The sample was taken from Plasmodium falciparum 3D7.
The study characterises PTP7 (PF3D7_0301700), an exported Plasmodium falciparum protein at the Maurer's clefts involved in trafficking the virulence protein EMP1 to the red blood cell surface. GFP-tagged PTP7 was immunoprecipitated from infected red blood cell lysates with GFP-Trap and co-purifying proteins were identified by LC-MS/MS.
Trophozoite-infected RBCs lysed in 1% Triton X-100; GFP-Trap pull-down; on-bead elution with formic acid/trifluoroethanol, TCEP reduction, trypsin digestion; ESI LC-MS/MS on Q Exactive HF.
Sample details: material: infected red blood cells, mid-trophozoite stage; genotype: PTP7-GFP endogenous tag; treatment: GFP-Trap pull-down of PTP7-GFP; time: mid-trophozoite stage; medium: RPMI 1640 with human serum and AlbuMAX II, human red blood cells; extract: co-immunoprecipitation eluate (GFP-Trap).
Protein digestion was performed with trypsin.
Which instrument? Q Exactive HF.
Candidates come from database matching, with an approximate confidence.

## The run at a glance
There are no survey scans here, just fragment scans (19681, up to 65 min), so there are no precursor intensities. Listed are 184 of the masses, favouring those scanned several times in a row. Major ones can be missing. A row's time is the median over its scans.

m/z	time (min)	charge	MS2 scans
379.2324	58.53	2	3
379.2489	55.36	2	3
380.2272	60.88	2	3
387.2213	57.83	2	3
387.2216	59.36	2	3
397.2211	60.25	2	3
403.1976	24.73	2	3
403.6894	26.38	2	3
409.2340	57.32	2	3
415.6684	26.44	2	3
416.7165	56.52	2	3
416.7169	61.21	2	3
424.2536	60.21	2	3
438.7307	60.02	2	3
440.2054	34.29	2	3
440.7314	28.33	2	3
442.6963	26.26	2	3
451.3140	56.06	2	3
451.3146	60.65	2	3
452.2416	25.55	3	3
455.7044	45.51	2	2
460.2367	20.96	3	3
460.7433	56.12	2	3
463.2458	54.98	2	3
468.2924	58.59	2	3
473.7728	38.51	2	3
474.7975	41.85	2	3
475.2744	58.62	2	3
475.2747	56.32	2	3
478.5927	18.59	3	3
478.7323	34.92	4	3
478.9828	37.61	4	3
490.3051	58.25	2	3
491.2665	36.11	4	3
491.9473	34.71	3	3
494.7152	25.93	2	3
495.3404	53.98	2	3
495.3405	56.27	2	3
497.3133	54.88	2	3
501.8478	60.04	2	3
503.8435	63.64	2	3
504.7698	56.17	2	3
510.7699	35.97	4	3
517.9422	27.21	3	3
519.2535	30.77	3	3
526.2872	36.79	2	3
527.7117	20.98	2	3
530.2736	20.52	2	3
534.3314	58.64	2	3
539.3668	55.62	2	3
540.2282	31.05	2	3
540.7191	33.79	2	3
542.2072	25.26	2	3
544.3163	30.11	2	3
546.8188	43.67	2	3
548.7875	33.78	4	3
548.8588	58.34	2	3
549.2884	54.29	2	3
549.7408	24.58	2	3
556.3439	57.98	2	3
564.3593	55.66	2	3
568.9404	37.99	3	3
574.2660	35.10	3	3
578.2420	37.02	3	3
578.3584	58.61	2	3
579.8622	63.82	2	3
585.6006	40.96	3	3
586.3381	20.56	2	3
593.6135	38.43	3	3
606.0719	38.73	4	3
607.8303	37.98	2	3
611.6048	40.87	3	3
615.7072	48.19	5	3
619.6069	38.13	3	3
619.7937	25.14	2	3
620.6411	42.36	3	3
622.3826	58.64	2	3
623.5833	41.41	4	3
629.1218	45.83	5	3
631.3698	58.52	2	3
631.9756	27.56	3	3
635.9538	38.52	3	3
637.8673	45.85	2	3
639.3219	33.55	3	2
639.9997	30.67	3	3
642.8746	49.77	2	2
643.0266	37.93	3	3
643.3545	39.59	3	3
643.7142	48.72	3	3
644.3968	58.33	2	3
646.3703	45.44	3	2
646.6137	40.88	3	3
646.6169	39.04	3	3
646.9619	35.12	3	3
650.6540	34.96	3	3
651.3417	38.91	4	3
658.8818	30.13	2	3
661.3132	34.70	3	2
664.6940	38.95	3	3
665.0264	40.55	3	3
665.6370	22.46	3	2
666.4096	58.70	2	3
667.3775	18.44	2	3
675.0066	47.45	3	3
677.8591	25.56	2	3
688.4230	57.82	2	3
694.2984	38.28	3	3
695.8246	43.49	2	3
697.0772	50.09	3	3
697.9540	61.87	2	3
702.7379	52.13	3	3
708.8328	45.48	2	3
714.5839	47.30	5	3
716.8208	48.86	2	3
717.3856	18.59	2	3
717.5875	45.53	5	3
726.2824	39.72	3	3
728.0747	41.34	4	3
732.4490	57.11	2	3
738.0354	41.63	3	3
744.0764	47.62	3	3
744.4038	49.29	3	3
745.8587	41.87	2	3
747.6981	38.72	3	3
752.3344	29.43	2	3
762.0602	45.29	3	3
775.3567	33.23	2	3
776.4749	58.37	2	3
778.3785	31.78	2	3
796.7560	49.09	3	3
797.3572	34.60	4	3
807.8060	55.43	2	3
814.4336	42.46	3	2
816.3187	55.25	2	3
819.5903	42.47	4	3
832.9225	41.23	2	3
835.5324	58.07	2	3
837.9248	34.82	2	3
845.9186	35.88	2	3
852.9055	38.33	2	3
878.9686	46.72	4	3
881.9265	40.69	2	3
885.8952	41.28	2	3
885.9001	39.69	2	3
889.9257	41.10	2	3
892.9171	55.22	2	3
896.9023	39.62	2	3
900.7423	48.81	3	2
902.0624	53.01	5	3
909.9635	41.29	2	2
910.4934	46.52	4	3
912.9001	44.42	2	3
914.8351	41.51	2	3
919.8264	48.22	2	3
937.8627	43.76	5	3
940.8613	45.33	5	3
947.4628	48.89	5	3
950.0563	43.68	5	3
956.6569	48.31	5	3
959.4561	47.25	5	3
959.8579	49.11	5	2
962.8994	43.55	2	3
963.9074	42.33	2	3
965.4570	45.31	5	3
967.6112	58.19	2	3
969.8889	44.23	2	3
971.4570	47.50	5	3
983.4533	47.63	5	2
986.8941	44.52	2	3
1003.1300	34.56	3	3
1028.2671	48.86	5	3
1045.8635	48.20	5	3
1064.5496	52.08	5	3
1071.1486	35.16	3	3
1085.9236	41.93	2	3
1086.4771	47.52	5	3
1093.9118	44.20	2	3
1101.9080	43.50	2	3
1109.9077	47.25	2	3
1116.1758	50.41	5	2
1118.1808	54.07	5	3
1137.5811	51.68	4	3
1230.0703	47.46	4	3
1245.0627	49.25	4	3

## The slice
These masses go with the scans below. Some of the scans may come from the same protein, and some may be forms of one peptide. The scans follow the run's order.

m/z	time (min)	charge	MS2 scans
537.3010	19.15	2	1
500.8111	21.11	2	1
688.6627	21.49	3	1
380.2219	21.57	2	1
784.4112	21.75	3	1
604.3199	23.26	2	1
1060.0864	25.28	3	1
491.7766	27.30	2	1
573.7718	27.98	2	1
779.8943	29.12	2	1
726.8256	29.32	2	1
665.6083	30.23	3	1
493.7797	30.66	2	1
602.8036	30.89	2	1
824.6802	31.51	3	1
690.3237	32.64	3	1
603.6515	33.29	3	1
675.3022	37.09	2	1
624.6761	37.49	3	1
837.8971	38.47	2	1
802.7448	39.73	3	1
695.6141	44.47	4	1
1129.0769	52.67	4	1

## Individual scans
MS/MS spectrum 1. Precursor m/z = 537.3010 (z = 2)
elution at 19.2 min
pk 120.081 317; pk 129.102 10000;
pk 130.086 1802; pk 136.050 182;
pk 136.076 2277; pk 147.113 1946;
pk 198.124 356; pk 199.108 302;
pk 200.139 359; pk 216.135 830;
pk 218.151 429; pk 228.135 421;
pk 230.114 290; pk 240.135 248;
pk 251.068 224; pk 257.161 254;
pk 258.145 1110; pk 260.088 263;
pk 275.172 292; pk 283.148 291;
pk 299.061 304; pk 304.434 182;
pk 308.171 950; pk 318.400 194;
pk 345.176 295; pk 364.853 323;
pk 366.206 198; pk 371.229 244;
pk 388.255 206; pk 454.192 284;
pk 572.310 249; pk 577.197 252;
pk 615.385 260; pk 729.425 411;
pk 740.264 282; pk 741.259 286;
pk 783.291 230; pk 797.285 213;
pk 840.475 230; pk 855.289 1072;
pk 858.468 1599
Putative IDs:
* SKENLNLQK: firm
Protein: Mitochondrial-processing peptidase subunit alpha, putative (PF3D7_0523100, Q8I3N3)
Fragment annotation:
y1-H2O: 129.102
y1: 147.113
y1-NH3: 130.086
y7: 858.468
y2-NH3: 258.145
b2: 216.135
y6: 729.425
b2-H2O: 198.124
b2-NH3: 199.108
b3: 345.176
y2: 275.172
b4^2+: 230.114
y5: 615.385
y2-H2O: 257.161
b5: 572.310
y3-NH3: 371.229
y3: 388.255

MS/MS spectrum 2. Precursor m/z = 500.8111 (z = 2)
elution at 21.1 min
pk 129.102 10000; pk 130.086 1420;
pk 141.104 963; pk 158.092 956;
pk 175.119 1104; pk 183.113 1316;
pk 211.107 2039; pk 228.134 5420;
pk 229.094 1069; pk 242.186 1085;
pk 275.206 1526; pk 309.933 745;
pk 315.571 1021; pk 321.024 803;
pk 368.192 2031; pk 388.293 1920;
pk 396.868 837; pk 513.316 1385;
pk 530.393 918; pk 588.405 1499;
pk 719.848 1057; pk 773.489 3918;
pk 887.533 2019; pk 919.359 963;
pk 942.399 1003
Putative IDs:
* LNNASILKK: firm
Protein: Proliferating cell nuclear antigen 1 (PCNA1, P61074)
Fragment annotation:
y1-H2O: 129.102
b2: 228.134
y7: 773.489
b2-NH3: 211.107
y8: 887.533
y3: 388.293
y2: 275.206
y5: 588.405
y1-NH3: 130.086
internal LK: 242.186
internal NN: 229.094

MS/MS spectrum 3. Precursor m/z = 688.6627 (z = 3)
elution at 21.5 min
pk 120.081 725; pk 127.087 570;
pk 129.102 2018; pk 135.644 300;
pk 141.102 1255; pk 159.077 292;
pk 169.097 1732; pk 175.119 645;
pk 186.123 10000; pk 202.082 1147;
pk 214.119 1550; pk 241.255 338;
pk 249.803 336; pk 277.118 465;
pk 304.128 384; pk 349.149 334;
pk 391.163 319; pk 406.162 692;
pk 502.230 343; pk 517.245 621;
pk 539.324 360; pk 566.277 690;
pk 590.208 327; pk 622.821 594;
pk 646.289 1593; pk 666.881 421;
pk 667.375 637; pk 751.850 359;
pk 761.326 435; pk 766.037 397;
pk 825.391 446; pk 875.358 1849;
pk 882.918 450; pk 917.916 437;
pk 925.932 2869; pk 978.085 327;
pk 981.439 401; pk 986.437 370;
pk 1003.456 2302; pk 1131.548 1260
Putative IDs:
* NVSNFEEIKKNDENNNR: firm
Protein: Uncharacterized protein (PF3D7_0721100, Q8IBP0)
Fragment annotation:
a2: 186.123
y15^2+: 925.932
y8: 1003.456
y7: 875.358
y5: 646.289
b2: 214.119
y9: 1131.548
internal SN: 202.082
imm. F: 120.081
internal FEE: 406.162
y9^2+: 566.277
y1: 175.119
y4: 517.245
y10^2+: 622.821
internal FE: 277.118
y13^2+: 825.391
y8-NH3: 986.437
y8^2+: 502.230
internal SNF: 349.149
internal NFE: 391.163

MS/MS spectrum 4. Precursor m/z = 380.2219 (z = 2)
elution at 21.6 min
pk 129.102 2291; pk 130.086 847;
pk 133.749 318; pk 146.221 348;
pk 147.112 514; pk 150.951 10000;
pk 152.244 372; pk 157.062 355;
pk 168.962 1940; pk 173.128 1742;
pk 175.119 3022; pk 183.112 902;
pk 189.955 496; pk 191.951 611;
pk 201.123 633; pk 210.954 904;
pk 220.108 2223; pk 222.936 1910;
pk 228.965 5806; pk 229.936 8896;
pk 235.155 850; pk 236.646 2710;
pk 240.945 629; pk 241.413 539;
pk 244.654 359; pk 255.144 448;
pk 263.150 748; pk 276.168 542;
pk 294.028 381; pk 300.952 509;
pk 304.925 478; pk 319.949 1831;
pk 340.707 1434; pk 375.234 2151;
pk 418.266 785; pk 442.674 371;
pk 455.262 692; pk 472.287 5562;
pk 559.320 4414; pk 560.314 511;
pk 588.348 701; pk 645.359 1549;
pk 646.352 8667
Putative IDs:
* ISSPVTR: firm
Protein: Mitochondrial phosphate carrier protein (PF3D7_1202200, Q8I623)
Fragment annotation:
y6: 646.352
y4: 472.287
y5: 559.320
y1: 175.119
y4^2+: 236.646
y3: 375.234
a2: 173.128
b2-H2O: 183.112
y4-NH3: 455.262
b2: 201.123
y2: 276.168

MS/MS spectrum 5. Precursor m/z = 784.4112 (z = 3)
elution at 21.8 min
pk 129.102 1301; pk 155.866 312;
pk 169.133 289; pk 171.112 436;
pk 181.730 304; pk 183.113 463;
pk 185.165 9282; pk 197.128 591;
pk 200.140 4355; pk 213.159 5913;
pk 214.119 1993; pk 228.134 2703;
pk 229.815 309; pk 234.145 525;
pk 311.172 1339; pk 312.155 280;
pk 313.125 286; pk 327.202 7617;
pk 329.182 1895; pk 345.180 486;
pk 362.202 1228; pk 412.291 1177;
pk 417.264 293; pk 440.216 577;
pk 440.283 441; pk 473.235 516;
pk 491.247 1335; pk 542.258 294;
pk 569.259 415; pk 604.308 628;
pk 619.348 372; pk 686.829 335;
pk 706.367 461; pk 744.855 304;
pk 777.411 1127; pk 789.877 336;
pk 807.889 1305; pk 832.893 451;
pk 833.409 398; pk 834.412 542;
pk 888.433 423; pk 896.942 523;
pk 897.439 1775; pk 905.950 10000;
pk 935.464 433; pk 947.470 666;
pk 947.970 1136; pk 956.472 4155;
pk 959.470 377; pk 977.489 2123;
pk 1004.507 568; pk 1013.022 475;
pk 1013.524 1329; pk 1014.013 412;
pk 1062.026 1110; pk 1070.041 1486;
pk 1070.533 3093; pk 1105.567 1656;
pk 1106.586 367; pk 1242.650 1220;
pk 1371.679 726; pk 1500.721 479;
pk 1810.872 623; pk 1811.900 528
Putative IDs:
* IVNITPVNEEHKAEASKEQSK: firm
Protein: Membrane associated histidine-rich protein 2 (PF3D7_1353200, Q8IDG8)
Fragment annotation:
y16^2+: 905.950
a2: 185.165
b3: 327.202
b2: 213.159
internal KA: 200.140
y17^2+: 956.472
y19^2+ isotope: 1070.533
internal NI: 228.134
y9: 977.489
internal VN: 214.119
internal NIT: 329.182
y16-NH3^2+: 897.439
y10: 1105.567
y19^2+: 1070.041
internal PVN: 311.172
y4: 491.247
y14^2+: 807.889
y1-H2O: 129.102
y3: 362.202
y11: 1242.650
a4: 412.291
y17-NH3^2+: 947.970
y7: 777.411
y12: 1371.679
y17-H2O^2+: 947.470
y16: 1810.872
internal PV: 197.128
internal PVNE: 440.216
y18-NH3^2+: 1004.507
y2: 234.145
y16-H2O^2+: 896.942
y4-H2O: 473.235
y3-NH3: 345.180
y13: 1500.721
y18^2+: 1013.022
y6: 706.367
b4: 440.283
y8-H2O: 888.433
internal PVNEE: 569.259
y9-H2O: 959.470
y5: 619.348
internal PV-CO: 169.133

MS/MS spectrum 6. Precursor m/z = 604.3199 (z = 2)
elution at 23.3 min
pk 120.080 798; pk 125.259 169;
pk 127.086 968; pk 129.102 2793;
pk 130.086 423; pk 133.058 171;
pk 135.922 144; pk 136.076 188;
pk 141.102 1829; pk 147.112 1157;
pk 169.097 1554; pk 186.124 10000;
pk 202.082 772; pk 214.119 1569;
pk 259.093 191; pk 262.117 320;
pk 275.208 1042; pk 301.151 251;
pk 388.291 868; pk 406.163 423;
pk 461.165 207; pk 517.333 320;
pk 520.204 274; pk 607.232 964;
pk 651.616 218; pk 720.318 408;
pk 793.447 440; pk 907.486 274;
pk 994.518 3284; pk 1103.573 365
Relative to scan 3, this peptide measures about 856.34 Da lighter. Shared peaks include scan 3's b2. Shifted by that mass: scan 3's y8 to 147.112 (y1 here), y9 to 275.208 (y2 here).
Putative IDs:
* NVSNFEEIKK: firm
Protein: Uncharacterized protein (PF3D7_0721100, Q8IBP0)
Fragment annotation:
a2: 186.124
y8: 994.518
y1-H2O: 129.102
b2: 214.119
y1: 147.112
y2: 275.208
y3: 388.291
imm. F: 120.080
internal SN: 202.082
y6: 793.447
y1-NH3: 130.086
internal FEE: 406.163
internal NF: 262.117
y4: 517.333
y7: 907.486
internal NFEE: 520.204
b3: 301.151
internal EE: 259.093

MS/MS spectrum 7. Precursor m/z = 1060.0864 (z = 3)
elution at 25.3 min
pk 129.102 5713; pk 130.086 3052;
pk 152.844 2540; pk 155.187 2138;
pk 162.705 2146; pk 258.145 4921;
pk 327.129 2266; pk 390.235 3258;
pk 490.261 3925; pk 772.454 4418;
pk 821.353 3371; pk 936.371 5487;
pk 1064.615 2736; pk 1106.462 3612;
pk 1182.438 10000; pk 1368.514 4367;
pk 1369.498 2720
Putative IDs:
* SRAFEDDDMDADNTEDDKDEADDASQQK with an M+2 precursor: tentative
Protein: Endoplasmic reticulum-resident calcium binding protein (ERC, Q8IIR7), if the peptide is right
Fragment annotation:
b10: 1182.438
y1-H2O: 129.102
b8: 936.371
y2-NH3: 258.145
b12: 1368.514
y4: 490.261
y10: 1106.462
b7: 821.353
y1-NH3: 130.086

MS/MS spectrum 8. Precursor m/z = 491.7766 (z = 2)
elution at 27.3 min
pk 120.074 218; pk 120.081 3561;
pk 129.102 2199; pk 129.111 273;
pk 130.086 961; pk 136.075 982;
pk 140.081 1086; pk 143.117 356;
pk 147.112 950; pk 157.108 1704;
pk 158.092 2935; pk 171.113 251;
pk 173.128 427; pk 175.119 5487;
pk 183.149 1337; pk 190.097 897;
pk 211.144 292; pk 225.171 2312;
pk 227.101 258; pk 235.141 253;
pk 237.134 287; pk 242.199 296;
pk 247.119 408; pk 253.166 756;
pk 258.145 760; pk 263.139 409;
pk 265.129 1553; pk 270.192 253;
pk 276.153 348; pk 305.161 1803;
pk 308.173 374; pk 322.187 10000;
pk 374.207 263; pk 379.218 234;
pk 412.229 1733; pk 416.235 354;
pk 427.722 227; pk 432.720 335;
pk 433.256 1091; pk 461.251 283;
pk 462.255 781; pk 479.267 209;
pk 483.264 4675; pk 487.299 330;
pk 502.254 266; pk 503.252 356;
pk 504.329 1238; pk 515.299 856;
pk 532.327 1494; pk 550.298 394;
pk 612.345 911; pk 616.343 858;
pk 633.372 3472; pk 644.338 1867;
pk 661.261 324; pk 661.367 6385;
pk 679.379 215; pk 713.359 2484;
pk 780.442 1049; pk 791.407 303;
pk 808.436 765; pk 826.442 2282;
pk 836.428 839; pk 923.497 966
Putative IDs:
* RIYVEFR: firm
Protein: L-dopachrome isomerase (PF3D7_1229400, Q8I5C5)
Fragment annotation:
y2: 322.187
b5: 661.367
y1: 175.119
p-NH3^2+: 483.264
imm. F: 120.081
a5: 633.372
y1-NH3: 158.092
y5: 713.359
y6: 826.442
b5-NH3: 644.338
y2-NH3: 305.161
y1-H2O: 157.108
b4: 532.327
a4: 504.329
b3: 433.256
a6: 780.442
imm. Y: 136.075
b4-NH3: 515.299
b6: 808.436
b2-NH3: 253.166
internal YV: 263.139
y4: 550.298
b6-NH3: 791.407
a2: 242.199
a1: 129.111
b2: 270.192

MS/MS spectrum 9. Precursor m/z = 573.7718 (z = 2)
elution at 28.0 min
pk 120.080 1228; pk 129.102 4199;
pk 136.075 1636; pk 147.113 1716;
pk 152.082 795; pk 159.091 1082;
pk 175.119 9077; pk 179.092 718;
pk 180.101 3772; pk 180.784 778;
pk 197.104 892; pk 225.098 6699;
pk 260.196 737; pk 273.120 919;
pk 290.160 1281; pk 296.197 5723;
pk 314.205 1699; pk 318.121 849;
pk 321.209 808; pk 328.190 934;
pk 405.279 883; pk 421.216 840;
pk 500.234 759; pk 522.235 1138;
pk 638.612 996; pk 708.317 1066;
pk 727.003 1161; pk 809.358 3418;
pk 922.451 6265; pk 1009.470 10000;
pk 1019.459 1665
Putative IDs:
* HSLTWMTDR: firm
Protein: Succinate dehydrogenase [ubiquinone] flavoprotein subunit, mitochondrial (PF3D7_1034400, Q8IJ66)
Fragment annotation:
y8: 1009.470
y1: 175.119
b2: 225.098
y7: 922.451
y6: 809.358
y4: 522.235
imm. W: 159.091
y5: 708.317
y2-NH3: 273.120
a2: 197.104
b4-H2O: 421.216

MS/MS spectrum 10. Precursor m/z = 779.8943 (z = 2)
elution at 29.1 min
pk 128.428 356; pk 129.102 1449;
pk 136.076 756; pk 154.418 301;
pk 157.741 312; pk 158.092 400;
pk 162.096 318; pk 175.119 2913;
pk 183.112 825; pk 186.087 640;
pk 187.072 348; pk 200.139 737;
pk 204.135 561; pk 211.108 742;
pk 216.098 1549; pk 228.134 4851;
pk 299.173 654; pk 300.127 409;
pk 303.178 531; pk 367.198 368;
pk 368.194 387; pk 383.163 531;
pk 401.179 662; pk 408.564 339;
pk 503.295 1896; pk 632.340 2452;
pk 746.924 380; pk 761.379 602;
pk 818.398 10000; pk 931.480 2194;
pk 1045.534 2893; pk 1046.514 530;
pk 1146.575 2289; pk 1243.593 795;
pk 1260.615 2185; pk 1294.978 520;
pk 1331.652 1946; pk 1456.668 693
Putative IDs:
* INANTNIGEESIQR: firm
Protein: Succinate dehydrogenase [ubiquinone] flavoprotein subunit, mitochondrial (PF3D7_1034400, Q8IJ66)
Fragment annotation:
y7: 818.398
b2: 228.134
y1: 175.119
y9: 1045.534
y5: 632.340
y10: 1146.575
y8: 931.480
y11: 1260.615
y12: 1331.652
y4: 503.295
internal NT: 216.098
y11-NH3: 1243.593
b2-NH3: 211.108
a2: 200.139
internal NANT: 401.179
b3: 299.173
internal NA: 186.087
y6: 761.379
y2: 303.178
y1-NH3: 158.092
internal GE: 187.072

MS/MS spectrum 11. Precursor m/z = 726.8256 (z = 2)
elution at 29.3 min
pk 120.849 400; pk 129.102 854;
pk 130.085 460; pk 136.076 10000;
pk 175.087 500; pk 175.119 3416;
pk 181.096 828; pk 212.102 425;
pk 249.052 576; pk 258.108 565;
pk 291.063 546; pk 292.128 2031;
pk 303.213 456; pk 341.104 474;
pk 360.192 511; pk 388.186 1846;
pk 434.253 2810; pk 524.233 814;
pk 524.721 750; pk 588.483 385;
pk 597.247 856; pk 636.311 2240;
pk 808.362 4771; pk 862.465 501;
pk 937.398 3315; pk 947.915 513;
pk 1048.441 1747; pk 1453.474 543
Putative IDs:
* (-17.03)-QLYQEGDSDMKR: firm
Protein: Calcyclin-binding protein (PF3D7_1238100, Q8I542)
Fragment annotation:
imm. Y: 136.076
y7: 808.362
y1: 175.119
y8: 937.398
y3: 434.253
y5: 636.311
internal YQ: 292.128
b3: 388.186
y9-NH3: 1048.441
y9-H2O^2+: 524.233
y9-NH3^2+: 524.721
internal QE: 258.108
a3: 360.192
y2: 303.213

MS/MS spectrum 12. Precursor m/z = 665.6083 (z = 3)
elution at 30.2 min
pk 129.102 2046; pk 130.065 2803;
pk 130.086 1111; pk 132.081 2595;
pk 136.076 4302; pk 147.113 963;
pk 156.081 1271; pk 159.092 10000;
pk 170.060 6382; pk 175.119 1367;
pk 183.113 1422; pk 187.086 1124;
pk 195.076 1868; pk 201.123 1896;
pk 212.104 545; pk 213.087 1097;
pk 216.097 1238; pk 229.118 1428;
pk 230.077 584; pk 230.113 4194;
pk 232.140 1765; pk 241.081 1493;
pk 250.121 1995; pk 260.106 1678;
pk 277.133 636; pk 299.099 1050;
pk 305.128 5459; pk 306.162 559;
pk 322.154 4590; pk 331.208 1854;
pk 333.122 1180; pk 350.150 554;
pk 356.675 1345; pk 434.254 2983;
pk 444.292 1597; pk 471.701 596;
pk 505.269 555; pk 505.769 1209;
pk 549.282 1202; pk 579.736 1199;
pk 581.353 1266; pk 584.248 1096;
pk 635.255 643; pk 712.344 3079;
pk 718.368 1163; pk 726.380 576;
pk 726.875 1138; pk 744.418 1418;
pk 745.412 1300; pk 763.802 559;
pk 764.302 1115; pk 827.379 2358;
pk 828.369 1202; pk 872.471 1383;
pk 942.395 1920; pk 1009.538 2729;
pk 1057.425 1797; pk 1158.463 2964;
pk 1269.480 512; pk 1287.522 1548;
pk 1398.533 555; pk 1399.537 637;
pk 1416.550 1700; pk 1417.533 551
Putative IDs:
* WYTQEETDDDYDRMK: firm
Protein: DnaJ protein, putative (PF3D7_0629200, C6KTC7)
Fragment annotation:
imm. W: 159.092
a2: 322.154
imm. Y: 136.076
internal TQ: 230.113
y5: 712.344
y3: 434.254
y9: 1158.463
y6: 827.379
y1-H2O: 129.102
y7: 942.395
y8: 1057.425
y11: 1416.550
y10: 1287.522
y5^2+: 356.675
y4: 549.282
y9^2+: 579.736
y12-NH3^2+: 764.302
y1-NH3: 130.086
y1: 147.113
y10-H2O^2+: 635.255
y11-NH3: 1399.537
y7^2+: 471.701
y12-H2O^2+: 763.802
y11-H2O: 1398.533
b2: 350.150
internal TQ-H2O: 212.104

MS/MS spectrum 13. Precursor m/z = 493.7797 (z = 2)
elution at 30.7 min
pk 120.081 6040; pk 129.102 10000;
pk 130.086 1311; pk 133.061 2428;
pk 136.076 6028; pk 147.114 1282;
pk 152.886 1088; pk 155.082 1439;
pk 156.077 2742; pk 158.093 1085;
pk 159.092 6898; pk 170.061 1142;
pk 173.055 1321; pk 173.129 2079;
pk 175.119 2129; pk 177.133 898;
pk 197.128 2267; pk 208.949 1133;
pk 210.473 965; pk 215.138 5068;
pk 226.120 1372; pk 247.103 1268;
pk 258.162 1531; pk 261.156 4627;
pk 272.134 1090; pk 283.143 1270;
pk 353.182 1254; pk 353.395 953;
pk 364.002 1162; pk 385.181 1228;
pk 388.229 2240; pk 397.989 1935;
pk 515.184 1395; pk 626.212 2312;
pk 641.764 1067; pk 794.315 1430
Putative IDs: unidentified

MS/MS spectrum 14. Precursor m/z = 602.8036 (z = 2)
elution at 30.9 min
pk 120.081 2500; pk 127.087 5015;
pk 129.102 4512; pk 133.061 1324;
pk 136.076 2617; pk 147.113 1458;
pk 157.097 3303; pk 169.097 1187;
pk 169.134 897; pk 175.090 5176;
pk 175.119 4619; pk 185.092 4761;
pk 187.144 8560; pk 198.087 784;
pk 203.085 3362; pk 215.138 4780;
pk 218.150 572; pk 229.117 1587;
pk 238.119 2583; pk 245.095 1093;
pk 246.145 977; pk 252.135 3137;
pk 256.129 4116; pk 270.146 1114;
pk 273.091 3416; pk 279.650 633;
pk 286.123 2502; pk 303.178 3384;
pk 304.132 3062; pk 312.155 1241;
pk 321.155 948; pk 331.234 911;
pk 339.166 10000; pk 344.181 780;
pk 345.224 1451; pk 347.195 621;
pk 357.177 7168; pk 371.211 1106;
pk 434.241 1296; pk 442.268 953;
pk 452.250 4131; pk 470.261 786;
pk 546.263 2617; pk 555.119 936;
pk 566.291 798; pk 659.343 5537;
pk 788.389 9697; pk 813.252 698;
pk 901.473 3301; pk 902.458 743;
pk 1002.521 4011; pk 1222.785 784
Putative IDs:
* AMTIEINEQR: firm
Protein: Succinate dehydrogenase [ubiquinone] flavoprotein subunit, mitochondrial (PF3D7_1034400, Q8IJ66)
Fragment annotation:
internal EIN-H2O: 339.166
y6: 788.389
internal EIN: 357.177
b6: 659.343
a2: 175.090
y1: 175.119
y8: 1002.521
y2: 303.178
b2: 203.085
y7: 901.473
b3: 304.132
b5: 546.263
b3-H2O: 286.123
internal IEIN: 470.261
internal TIE: 344.181

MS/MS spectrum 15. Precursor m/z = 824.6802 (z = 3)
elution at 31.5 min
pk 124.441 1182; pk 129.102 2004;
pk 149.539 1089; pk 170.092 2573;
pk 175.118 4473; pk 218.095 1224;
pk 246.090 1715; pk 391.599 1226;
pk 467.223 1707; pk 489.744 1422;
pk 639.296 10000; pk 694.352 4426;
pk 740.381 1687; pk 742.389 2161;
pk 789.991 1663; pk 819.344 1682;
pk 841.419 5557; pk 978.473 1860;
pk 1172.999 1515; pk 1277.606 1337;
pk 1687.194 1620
Putative IDs:
* NMESNKMDEDPSDHFNIYER with an M+1 precursor: good
Protein: DnaJ protein, putative (PF3D7_0629200, C6KTC7)
Fragment annotation:
y10^2+: 639.296
y6: 841.419
y1: 175.118
y5: 694.352
y7: 978.473
b2: 246.090
y3: 467.223
y7^2+: 489.744
y10: 1277.606
a2: 218.095

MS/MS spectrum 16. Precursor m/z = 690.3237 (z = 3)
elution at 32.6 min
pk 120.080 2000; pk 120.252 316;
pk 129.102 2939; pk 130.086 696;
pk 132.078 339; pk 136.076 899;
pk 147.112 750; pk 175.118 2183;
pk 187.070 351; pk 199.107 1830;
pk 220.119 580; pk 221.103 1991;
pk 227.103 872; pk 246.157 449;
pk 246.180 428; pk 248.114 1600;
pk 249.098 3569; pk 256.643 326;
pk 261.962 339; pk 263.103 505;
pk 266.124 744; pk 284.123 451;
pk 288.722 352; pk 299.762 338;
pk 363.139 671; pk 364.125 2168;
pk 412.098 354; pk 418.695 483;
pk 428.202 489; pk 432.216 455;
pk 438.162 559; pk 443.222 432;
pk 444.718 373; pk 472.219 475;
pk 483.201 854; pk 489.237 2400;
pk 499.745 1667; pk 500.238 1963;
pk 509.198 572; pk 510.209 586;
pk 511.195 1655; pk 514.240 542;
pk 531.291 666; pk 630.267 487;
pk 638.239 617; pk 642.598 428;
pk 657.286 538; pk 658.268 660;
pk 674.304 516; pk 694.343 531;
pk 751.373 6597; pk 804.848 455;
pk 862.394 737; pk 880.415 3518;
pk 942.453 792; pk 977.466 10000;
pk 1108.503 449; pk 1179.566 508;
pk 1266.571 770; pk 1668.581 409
Putative IDs:
* QHDFFKSAMPEGYVQER: firm
Protein: Green fluorescent protein (GFP, P42212, Aequorea victoria)
Fragment annotation:
y8: 977.466
y6: 751.373
b2-NH3: 249.098
y7: 880.415
y8^2+: 489.237
y1: 175.118
b3-NH3: 364.125
imm. F: 120.080
internal PE-CO: 199.107
b4-NH3: 511.195
b2-H2O: 248.114
imm. Y: 136.076
internal PE: 227.103
y11: 1266.571
b2: 266.124
y7-H2O: 862.394
b3-H2O: 363.139
y4: 531.291
b5-NH3: 658.268
b4-H2O: 510.209
b5-H2O: 657.286
y5: 694.343
internal DF: 263.103
b8-H2O^2+: 472.219
y3: 432.216
internal PEG: 284.123
y9: 1108.503
internal EG: 187.070

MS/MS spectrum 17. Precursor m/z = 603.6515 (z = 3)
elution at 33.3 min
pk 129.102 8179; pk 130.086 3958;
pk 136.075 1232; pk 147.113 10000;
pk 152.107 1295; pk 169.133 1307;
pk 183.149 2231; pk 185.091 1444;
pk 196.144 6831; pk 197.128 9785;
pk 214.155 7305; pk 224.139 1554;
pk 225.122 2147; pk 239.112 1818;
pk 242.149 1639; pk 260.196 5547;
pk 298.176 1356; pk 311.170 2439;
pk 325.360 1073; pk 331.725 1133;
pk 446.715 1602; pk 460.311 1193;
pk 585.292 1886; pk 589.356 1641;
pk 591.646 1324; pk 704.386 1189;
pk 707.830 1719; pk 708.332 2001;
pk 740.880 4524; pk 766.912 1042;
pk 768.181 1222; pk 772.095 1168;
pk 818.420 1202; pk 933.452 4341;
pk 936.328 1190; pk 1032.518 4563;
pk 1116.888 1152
Putative IDs:
* QLSPLTHVDNDETVIK: firm
Protein: Peroxisome assembly protein 22, putative (PF3D7_1147900, Q8IHP2)
Fragment annotation:
y1: 147.113
y1-H2O: 129.102
a2: 214.155
y2: 260.196
y9: 1032.518
y13^2+: 740.880
y8: 933.452
y1-NH3: 130.086
b3-H2O: 311.170
b2-NH3: 225.122
y10^2+: 585.292
internal TH: 239.112
y5: 589.356
b2: 242.149
b2-H2O: 224.139
internal SP: 185.091
internal LSP: 298.176
y7: 818.420
y4: 460.311
y6: 704.386

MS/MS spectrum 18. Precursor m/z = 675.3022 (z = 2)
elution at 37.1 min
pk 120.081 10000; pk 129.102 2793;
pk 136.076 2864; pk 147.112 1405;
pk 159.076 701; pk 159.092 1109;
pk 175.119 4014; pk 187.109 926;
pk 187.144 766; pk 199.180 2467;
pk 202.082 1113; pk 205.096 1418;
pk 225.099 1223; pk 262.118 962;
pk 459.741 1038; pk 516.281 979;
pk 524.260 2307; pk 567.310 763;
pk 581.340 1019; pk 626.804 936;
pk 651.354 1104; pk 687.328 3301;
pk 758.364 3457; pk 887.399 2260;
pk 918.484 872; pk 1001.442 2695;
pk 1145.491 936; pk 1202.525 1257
Putative IDs:
* FGGSNEAYCFVR: firm
Protein: L-dopachrome isomerase (PF3D7_1229400, Q8I5C5)
Fragment annotation:
imm. F: 120.081
y1: 175.119
y6: 758.364
y5: 687.328
imm. Y: 136.076
y8: 1001.442
y4: 524.260
y7: 887.399
b2: 205.096
y11: 1202.525
internal SN: 202.082
b3: 262.118
y10: 1145.491

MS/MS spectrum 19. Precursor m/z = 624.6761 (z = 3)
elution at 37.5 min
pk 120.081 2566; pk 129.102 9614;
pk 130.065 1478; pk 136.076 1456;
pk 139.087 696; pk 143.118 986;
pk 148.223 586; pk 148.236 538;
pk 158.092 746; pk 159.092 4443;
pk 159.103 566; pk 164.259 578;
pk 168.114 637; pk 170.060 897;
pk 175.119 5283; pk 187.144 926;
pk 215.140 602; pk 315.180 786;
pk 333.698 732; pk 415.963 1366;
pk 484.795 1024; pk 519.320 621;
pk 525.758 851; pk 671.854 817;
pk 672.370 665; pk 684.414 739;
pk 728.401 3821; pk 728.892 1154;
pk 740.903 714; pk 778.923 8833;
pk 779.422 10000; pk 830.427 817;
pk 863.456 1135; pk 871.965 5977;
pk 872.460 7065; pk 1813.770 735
Putative IDs:
* KWTLMNEQRPIWLR with an M+1 precursor: firm
Protein: Endoplasmin, putative (PF3D7_1222300, Q8I0V4)
Fragment annotation:
y12^2+ isotope: 779.422
y12^2+: 778.923
y13^2+ isotope: 872.460
y13^2+: 871.965
y1: 175.119
imm. W: 159.092
y11^2+: 728.401
y13-NH3^2+: 863.456
y7^2+: 484.795
internal TL-CO: 187.144
y10^2+: 671.854
b2: 315.180
b2^2+: 158.092
y5: 684.414
internal TL: 215.140

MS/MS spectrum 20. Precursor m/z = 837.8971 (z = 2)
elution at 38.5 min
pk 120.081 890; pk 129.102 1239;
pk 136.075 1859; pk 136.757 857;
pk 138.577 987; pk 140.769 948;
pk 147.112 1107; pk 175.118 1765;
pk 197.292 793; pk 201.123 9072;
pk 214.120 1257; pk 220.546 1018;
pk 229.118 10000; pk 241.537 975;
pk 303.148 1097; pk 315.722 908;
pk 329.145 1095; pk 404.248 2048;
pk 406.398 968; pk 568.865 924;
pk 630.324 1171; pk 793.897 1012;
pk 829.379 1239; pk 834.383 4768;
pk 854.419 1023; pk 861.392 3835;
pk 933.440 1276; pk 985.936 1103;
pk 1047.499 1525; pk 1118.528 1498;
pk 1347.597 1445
Putative IDs:
* DLVNDANVDADESGLK: firm
Protein: Proliferating cell nuclear antigen 1 (PCNA1, P61074)
Fragment annotation:
b2: 229.118
a2: 201.123
y8: 834.383
y4: 404.248
y10: 1047.499
y11: 1118.528
y13: 1347.597
y9: 933.440
y1-H2O: 129.102
p-NH3^2+: 829.379
y1: 147.112
internal VND: 329.145

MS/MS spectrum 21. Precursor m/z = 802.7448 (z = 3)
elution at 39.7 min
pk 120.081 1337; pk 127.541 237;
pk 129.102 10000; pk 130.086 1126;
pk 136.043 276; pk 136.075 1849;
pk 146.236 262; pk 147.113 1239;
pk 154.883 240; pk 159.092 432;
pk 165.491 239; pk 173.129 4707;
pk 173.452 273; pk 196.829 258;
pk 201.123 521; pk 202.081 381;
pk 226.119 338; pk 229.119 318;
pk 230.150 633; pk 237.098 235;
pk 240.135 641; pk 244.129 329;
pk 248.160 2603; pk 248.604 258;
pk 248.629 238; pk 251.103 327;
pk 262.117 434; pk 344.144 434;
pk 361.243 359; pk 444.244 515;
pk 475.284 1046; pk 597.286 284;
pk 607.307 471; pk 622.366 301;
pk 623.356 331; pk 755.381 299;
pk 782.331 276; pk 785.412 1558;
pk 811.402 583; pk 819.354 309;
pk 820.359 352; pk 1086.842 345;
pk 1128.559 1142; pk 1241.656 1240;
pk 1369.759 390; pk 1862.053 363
Putative IDs:
* SLKDYNSTQKLDDIYFNITK: firm
Protein: Uncharacterized protein (PF3D7_0721100, Q8IBP0)
Fragment annotation:
y1-H2O: 129.102
a2: 173.129
y2: 248.160
imm. Y: 136.075
y6: 785.412
imm. F: 120.081
y10: 1241.656
y1: 147.113
y9: 1128.559
y1-NH3: 130.086
y4: 475.284
y2-H2O: 230.150
b14^2+: 811.402
b2: 201.123
b4: 444.244
b5: 607.307
internal LDD: 344.144
internal FN: 262.117
internal NS: 202.081
y3: 361.243
internal KD: 244.129
internal LD: 229.119
y5: 622.366

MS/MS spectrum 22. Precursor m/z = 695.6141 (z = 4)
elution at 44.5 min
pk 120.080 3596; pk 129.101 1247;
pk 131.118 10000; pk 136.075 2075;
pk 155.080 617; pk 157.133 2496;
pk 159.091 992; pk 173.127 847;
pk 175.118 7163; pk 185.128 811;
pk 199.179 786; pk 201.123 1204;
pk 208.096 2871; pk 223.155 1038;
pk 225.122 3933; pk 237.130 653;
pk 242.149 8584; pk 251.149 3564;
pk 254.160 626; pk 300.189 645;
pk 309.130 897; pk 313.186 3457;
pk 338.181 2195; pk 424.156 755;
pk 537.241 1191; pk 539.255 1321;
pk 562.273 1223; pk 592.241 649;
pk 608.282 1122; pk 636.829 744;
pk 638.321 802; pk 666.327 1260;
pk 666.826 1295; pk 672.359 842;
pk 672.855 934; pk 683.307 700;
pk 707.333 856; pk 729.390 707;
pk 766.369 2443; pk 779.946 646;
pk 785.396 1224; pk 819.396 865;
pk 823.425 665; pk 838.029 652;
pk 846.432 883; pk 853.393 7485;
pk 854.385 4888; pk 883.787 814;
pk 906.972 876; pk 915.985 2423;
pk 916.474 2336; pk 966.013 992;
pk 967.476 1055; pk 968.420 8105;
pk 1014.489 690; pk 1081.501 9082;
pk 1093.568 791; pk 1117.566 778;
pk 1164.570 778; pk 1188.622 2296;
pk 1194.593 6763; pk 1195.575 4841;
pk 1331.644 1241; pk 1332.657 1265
Putative IDs:
* LQALDGNHVSLVSLHLLDSGFSHYR with an M+1 precursor: firm
Protein: Proliferating cell nuclear antigen 1 (PCNA1, P61074)
Fragment annotation:
y9: 1081.501
b2: 242.149
y8: 968.420
y7: 853.393
y1: 175.118
y10: 1194.593
b2-NH3: 225.122
imm. F: 120.080
internal LH: 251.149
b3: 313.186
internal AL-CO: 157.133
y6: 766.369
y16^2+: 915.985
y2: 338.181
imm. Y: 136.075
y11^2+ isotope: 666.826
y11 isotope: 1332.657
y11^2+: 666.327
y11: 1331.644
y4: 562.273
internal SL: 201.123
internal LH-CO: 223.155
internal GNH: 309.130
y23^3+: 846.432
y16-H2O^2+: 906.972
internal SL-CO: 173.127
internal AL: 185.128
internal DGNH: 424.156
internal VSL: 300.189

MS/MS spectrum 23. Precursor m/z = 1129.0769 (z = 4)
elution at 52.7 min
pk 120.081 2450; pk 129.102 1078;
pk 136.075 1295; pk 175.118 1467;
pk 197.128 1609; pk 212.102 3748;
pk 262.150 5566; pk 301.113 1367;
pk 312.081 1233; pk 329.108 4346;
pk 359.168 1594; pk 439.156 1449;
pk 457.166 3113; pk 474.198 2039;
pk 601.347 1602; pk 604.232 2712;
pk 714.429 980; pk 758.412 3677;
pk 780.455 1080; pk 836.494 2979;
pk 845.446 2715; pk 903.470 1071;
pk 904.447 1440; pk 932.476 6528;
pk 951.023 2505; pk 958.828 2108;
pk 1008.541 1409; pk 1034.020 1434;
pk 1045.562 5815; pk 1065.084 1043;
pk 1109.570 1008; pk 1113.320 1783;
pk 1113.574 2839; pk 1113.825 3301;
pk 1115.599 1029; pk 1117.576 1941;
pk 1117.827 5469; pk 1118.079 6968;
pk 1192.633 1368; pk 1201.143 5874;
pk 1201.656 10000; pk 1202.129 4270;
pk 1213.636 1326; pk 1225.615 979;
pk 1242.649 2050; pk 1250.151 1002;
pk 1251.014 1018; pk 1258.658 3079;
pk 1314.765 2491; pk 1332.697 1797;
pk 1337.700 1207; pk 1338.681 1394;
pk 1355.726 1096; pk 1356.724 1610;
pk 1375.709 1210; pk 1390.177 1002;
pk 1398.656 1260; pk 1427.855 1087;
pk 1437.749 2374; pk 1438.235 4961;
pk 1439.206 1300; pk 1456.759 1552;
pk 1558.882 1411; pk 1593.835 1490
Putative IDs: unknown

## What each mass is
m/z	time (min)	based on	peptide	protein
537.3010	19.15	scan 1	SKENLNLQK	Mitochondrial-processing peptidase subunit alpha, putative (Q8I3N3)
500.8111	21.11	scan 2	LNNASILKK	PCNA1
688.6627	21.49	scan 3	NVSNFEEIKKNDENNNR	Uncharacterized protein (Q8IBP0)
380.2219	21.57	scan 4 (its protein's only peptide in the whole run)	ISSPVTR	Mitochondrial phosphate carrier protein (Q8I623) (rests on one peptide)
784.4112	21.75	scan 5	IVNITPVNEEHKAEASKEQSK	Membrane associated histidine-rich protein 2 (Q8IDG8)
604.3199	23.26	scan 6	NVSNFEEIKK	Uncharacterized protein (Q8IBP0)
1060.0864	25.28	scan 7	SRAFEDDDMDADNTEDDKDEADDASQQK with an M+2 precursor (uncertain)	ERC, if the peptide is right
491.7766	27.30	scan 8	RIYVEFR	L-dopachrome isomerase (Q8I5C5)
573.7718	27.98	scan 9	HSLTWMTDR	Succinate dehydrogenase [ubiquinone] flavoprotein subunit, mitochondrial (Q8IJ66)
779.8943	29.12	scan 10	INANTNIGEESIQR	Succinate dehydrogenase [ubiquinone] flavoprotein subunit, mitochondrial (Q8IJ66)
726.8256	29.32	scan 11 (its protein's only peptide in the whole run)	(-17.03)-QLYQEGDSDMKR	Calcyclin-binding protein (Q8I542) (rests on one peptide)
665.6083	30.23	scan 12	WYTQEETDDDYDRMK	DnaJ protein, putative (C6KTC7)
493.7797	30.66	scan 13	not assigned	-
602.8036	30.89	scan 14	AMTIEINEQR	Succinate dehydrogenase [ubiquinone] flavoprotein subunit, mitochondrial (Q8IJ66)
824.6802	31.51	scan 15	NMESNKMDEDPSDHFNIYER with an M+1 precursor	DnaJ protein, putative (C6KTC7)
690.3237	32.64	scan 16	QHDFFKSAMPEGYVQER	GFP
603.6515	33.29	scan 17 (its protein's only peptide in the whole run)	QLSPLTHVDNDETVIK	Peroxisome assembly protein 22, putative (Q8IHP2) (rests on one peptide)
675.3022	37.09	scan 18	FGGSNEAYCFVR	L-dopachrome isomerase (Q8I5C5)
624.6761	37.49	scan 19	KWTLMNEQRPIWLR with an M+1 precursor	Endoplasmin, putative (Q8I0V4)
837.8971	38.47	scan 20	DLVNDANVDADESGLK	PCNA1
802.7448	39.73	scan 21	SLKDYNSTQKLDDIYFNITK	Uncharacterized protein (Q8IBP0)
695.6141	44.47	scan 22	LQALDGNHVSLVSLHLLDSGFSHYR with an M+1 precursor	PCNA1
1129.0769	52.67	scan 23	not assigned	-

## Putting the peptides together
- Scans 2, 20 and 22: 3 peptides of Proliferating cell nuclear antigen 1 (PCNA1, P61074). These scans cover residues 6-14 and 21-61 of its 274 residues.
- Scans 3, 6 and 21: 3 peptides of Uncharacterized protein (PF3D7_0721100, Q8IBP0). These scans cover residues 89-105 and 197-216 of its 244 residues.
- Scans 8 and 18: 2 peptides of L-dopachrome isomerase (PF3D7_1229400, Q8I5C5). These scans cover residues 51-62 and 95-101 of its 116 residues.
- Scans 9, 10 and 14: 3 peptides of Succinate dehydrogenase [ubiquinone] flavoprotein subunit, mitochondrial (PF3D7_1034400, Q8IJ66). These scans cover residues 319-328, 464-477 and 590-598 of its 631 residues.
- Scans 12 and 15: 2 peptides of DnaJ protein, putative (PF3D7_0629200, C6KTC7). These scans cover residues 33-47 and 117-136 of its 380 residues.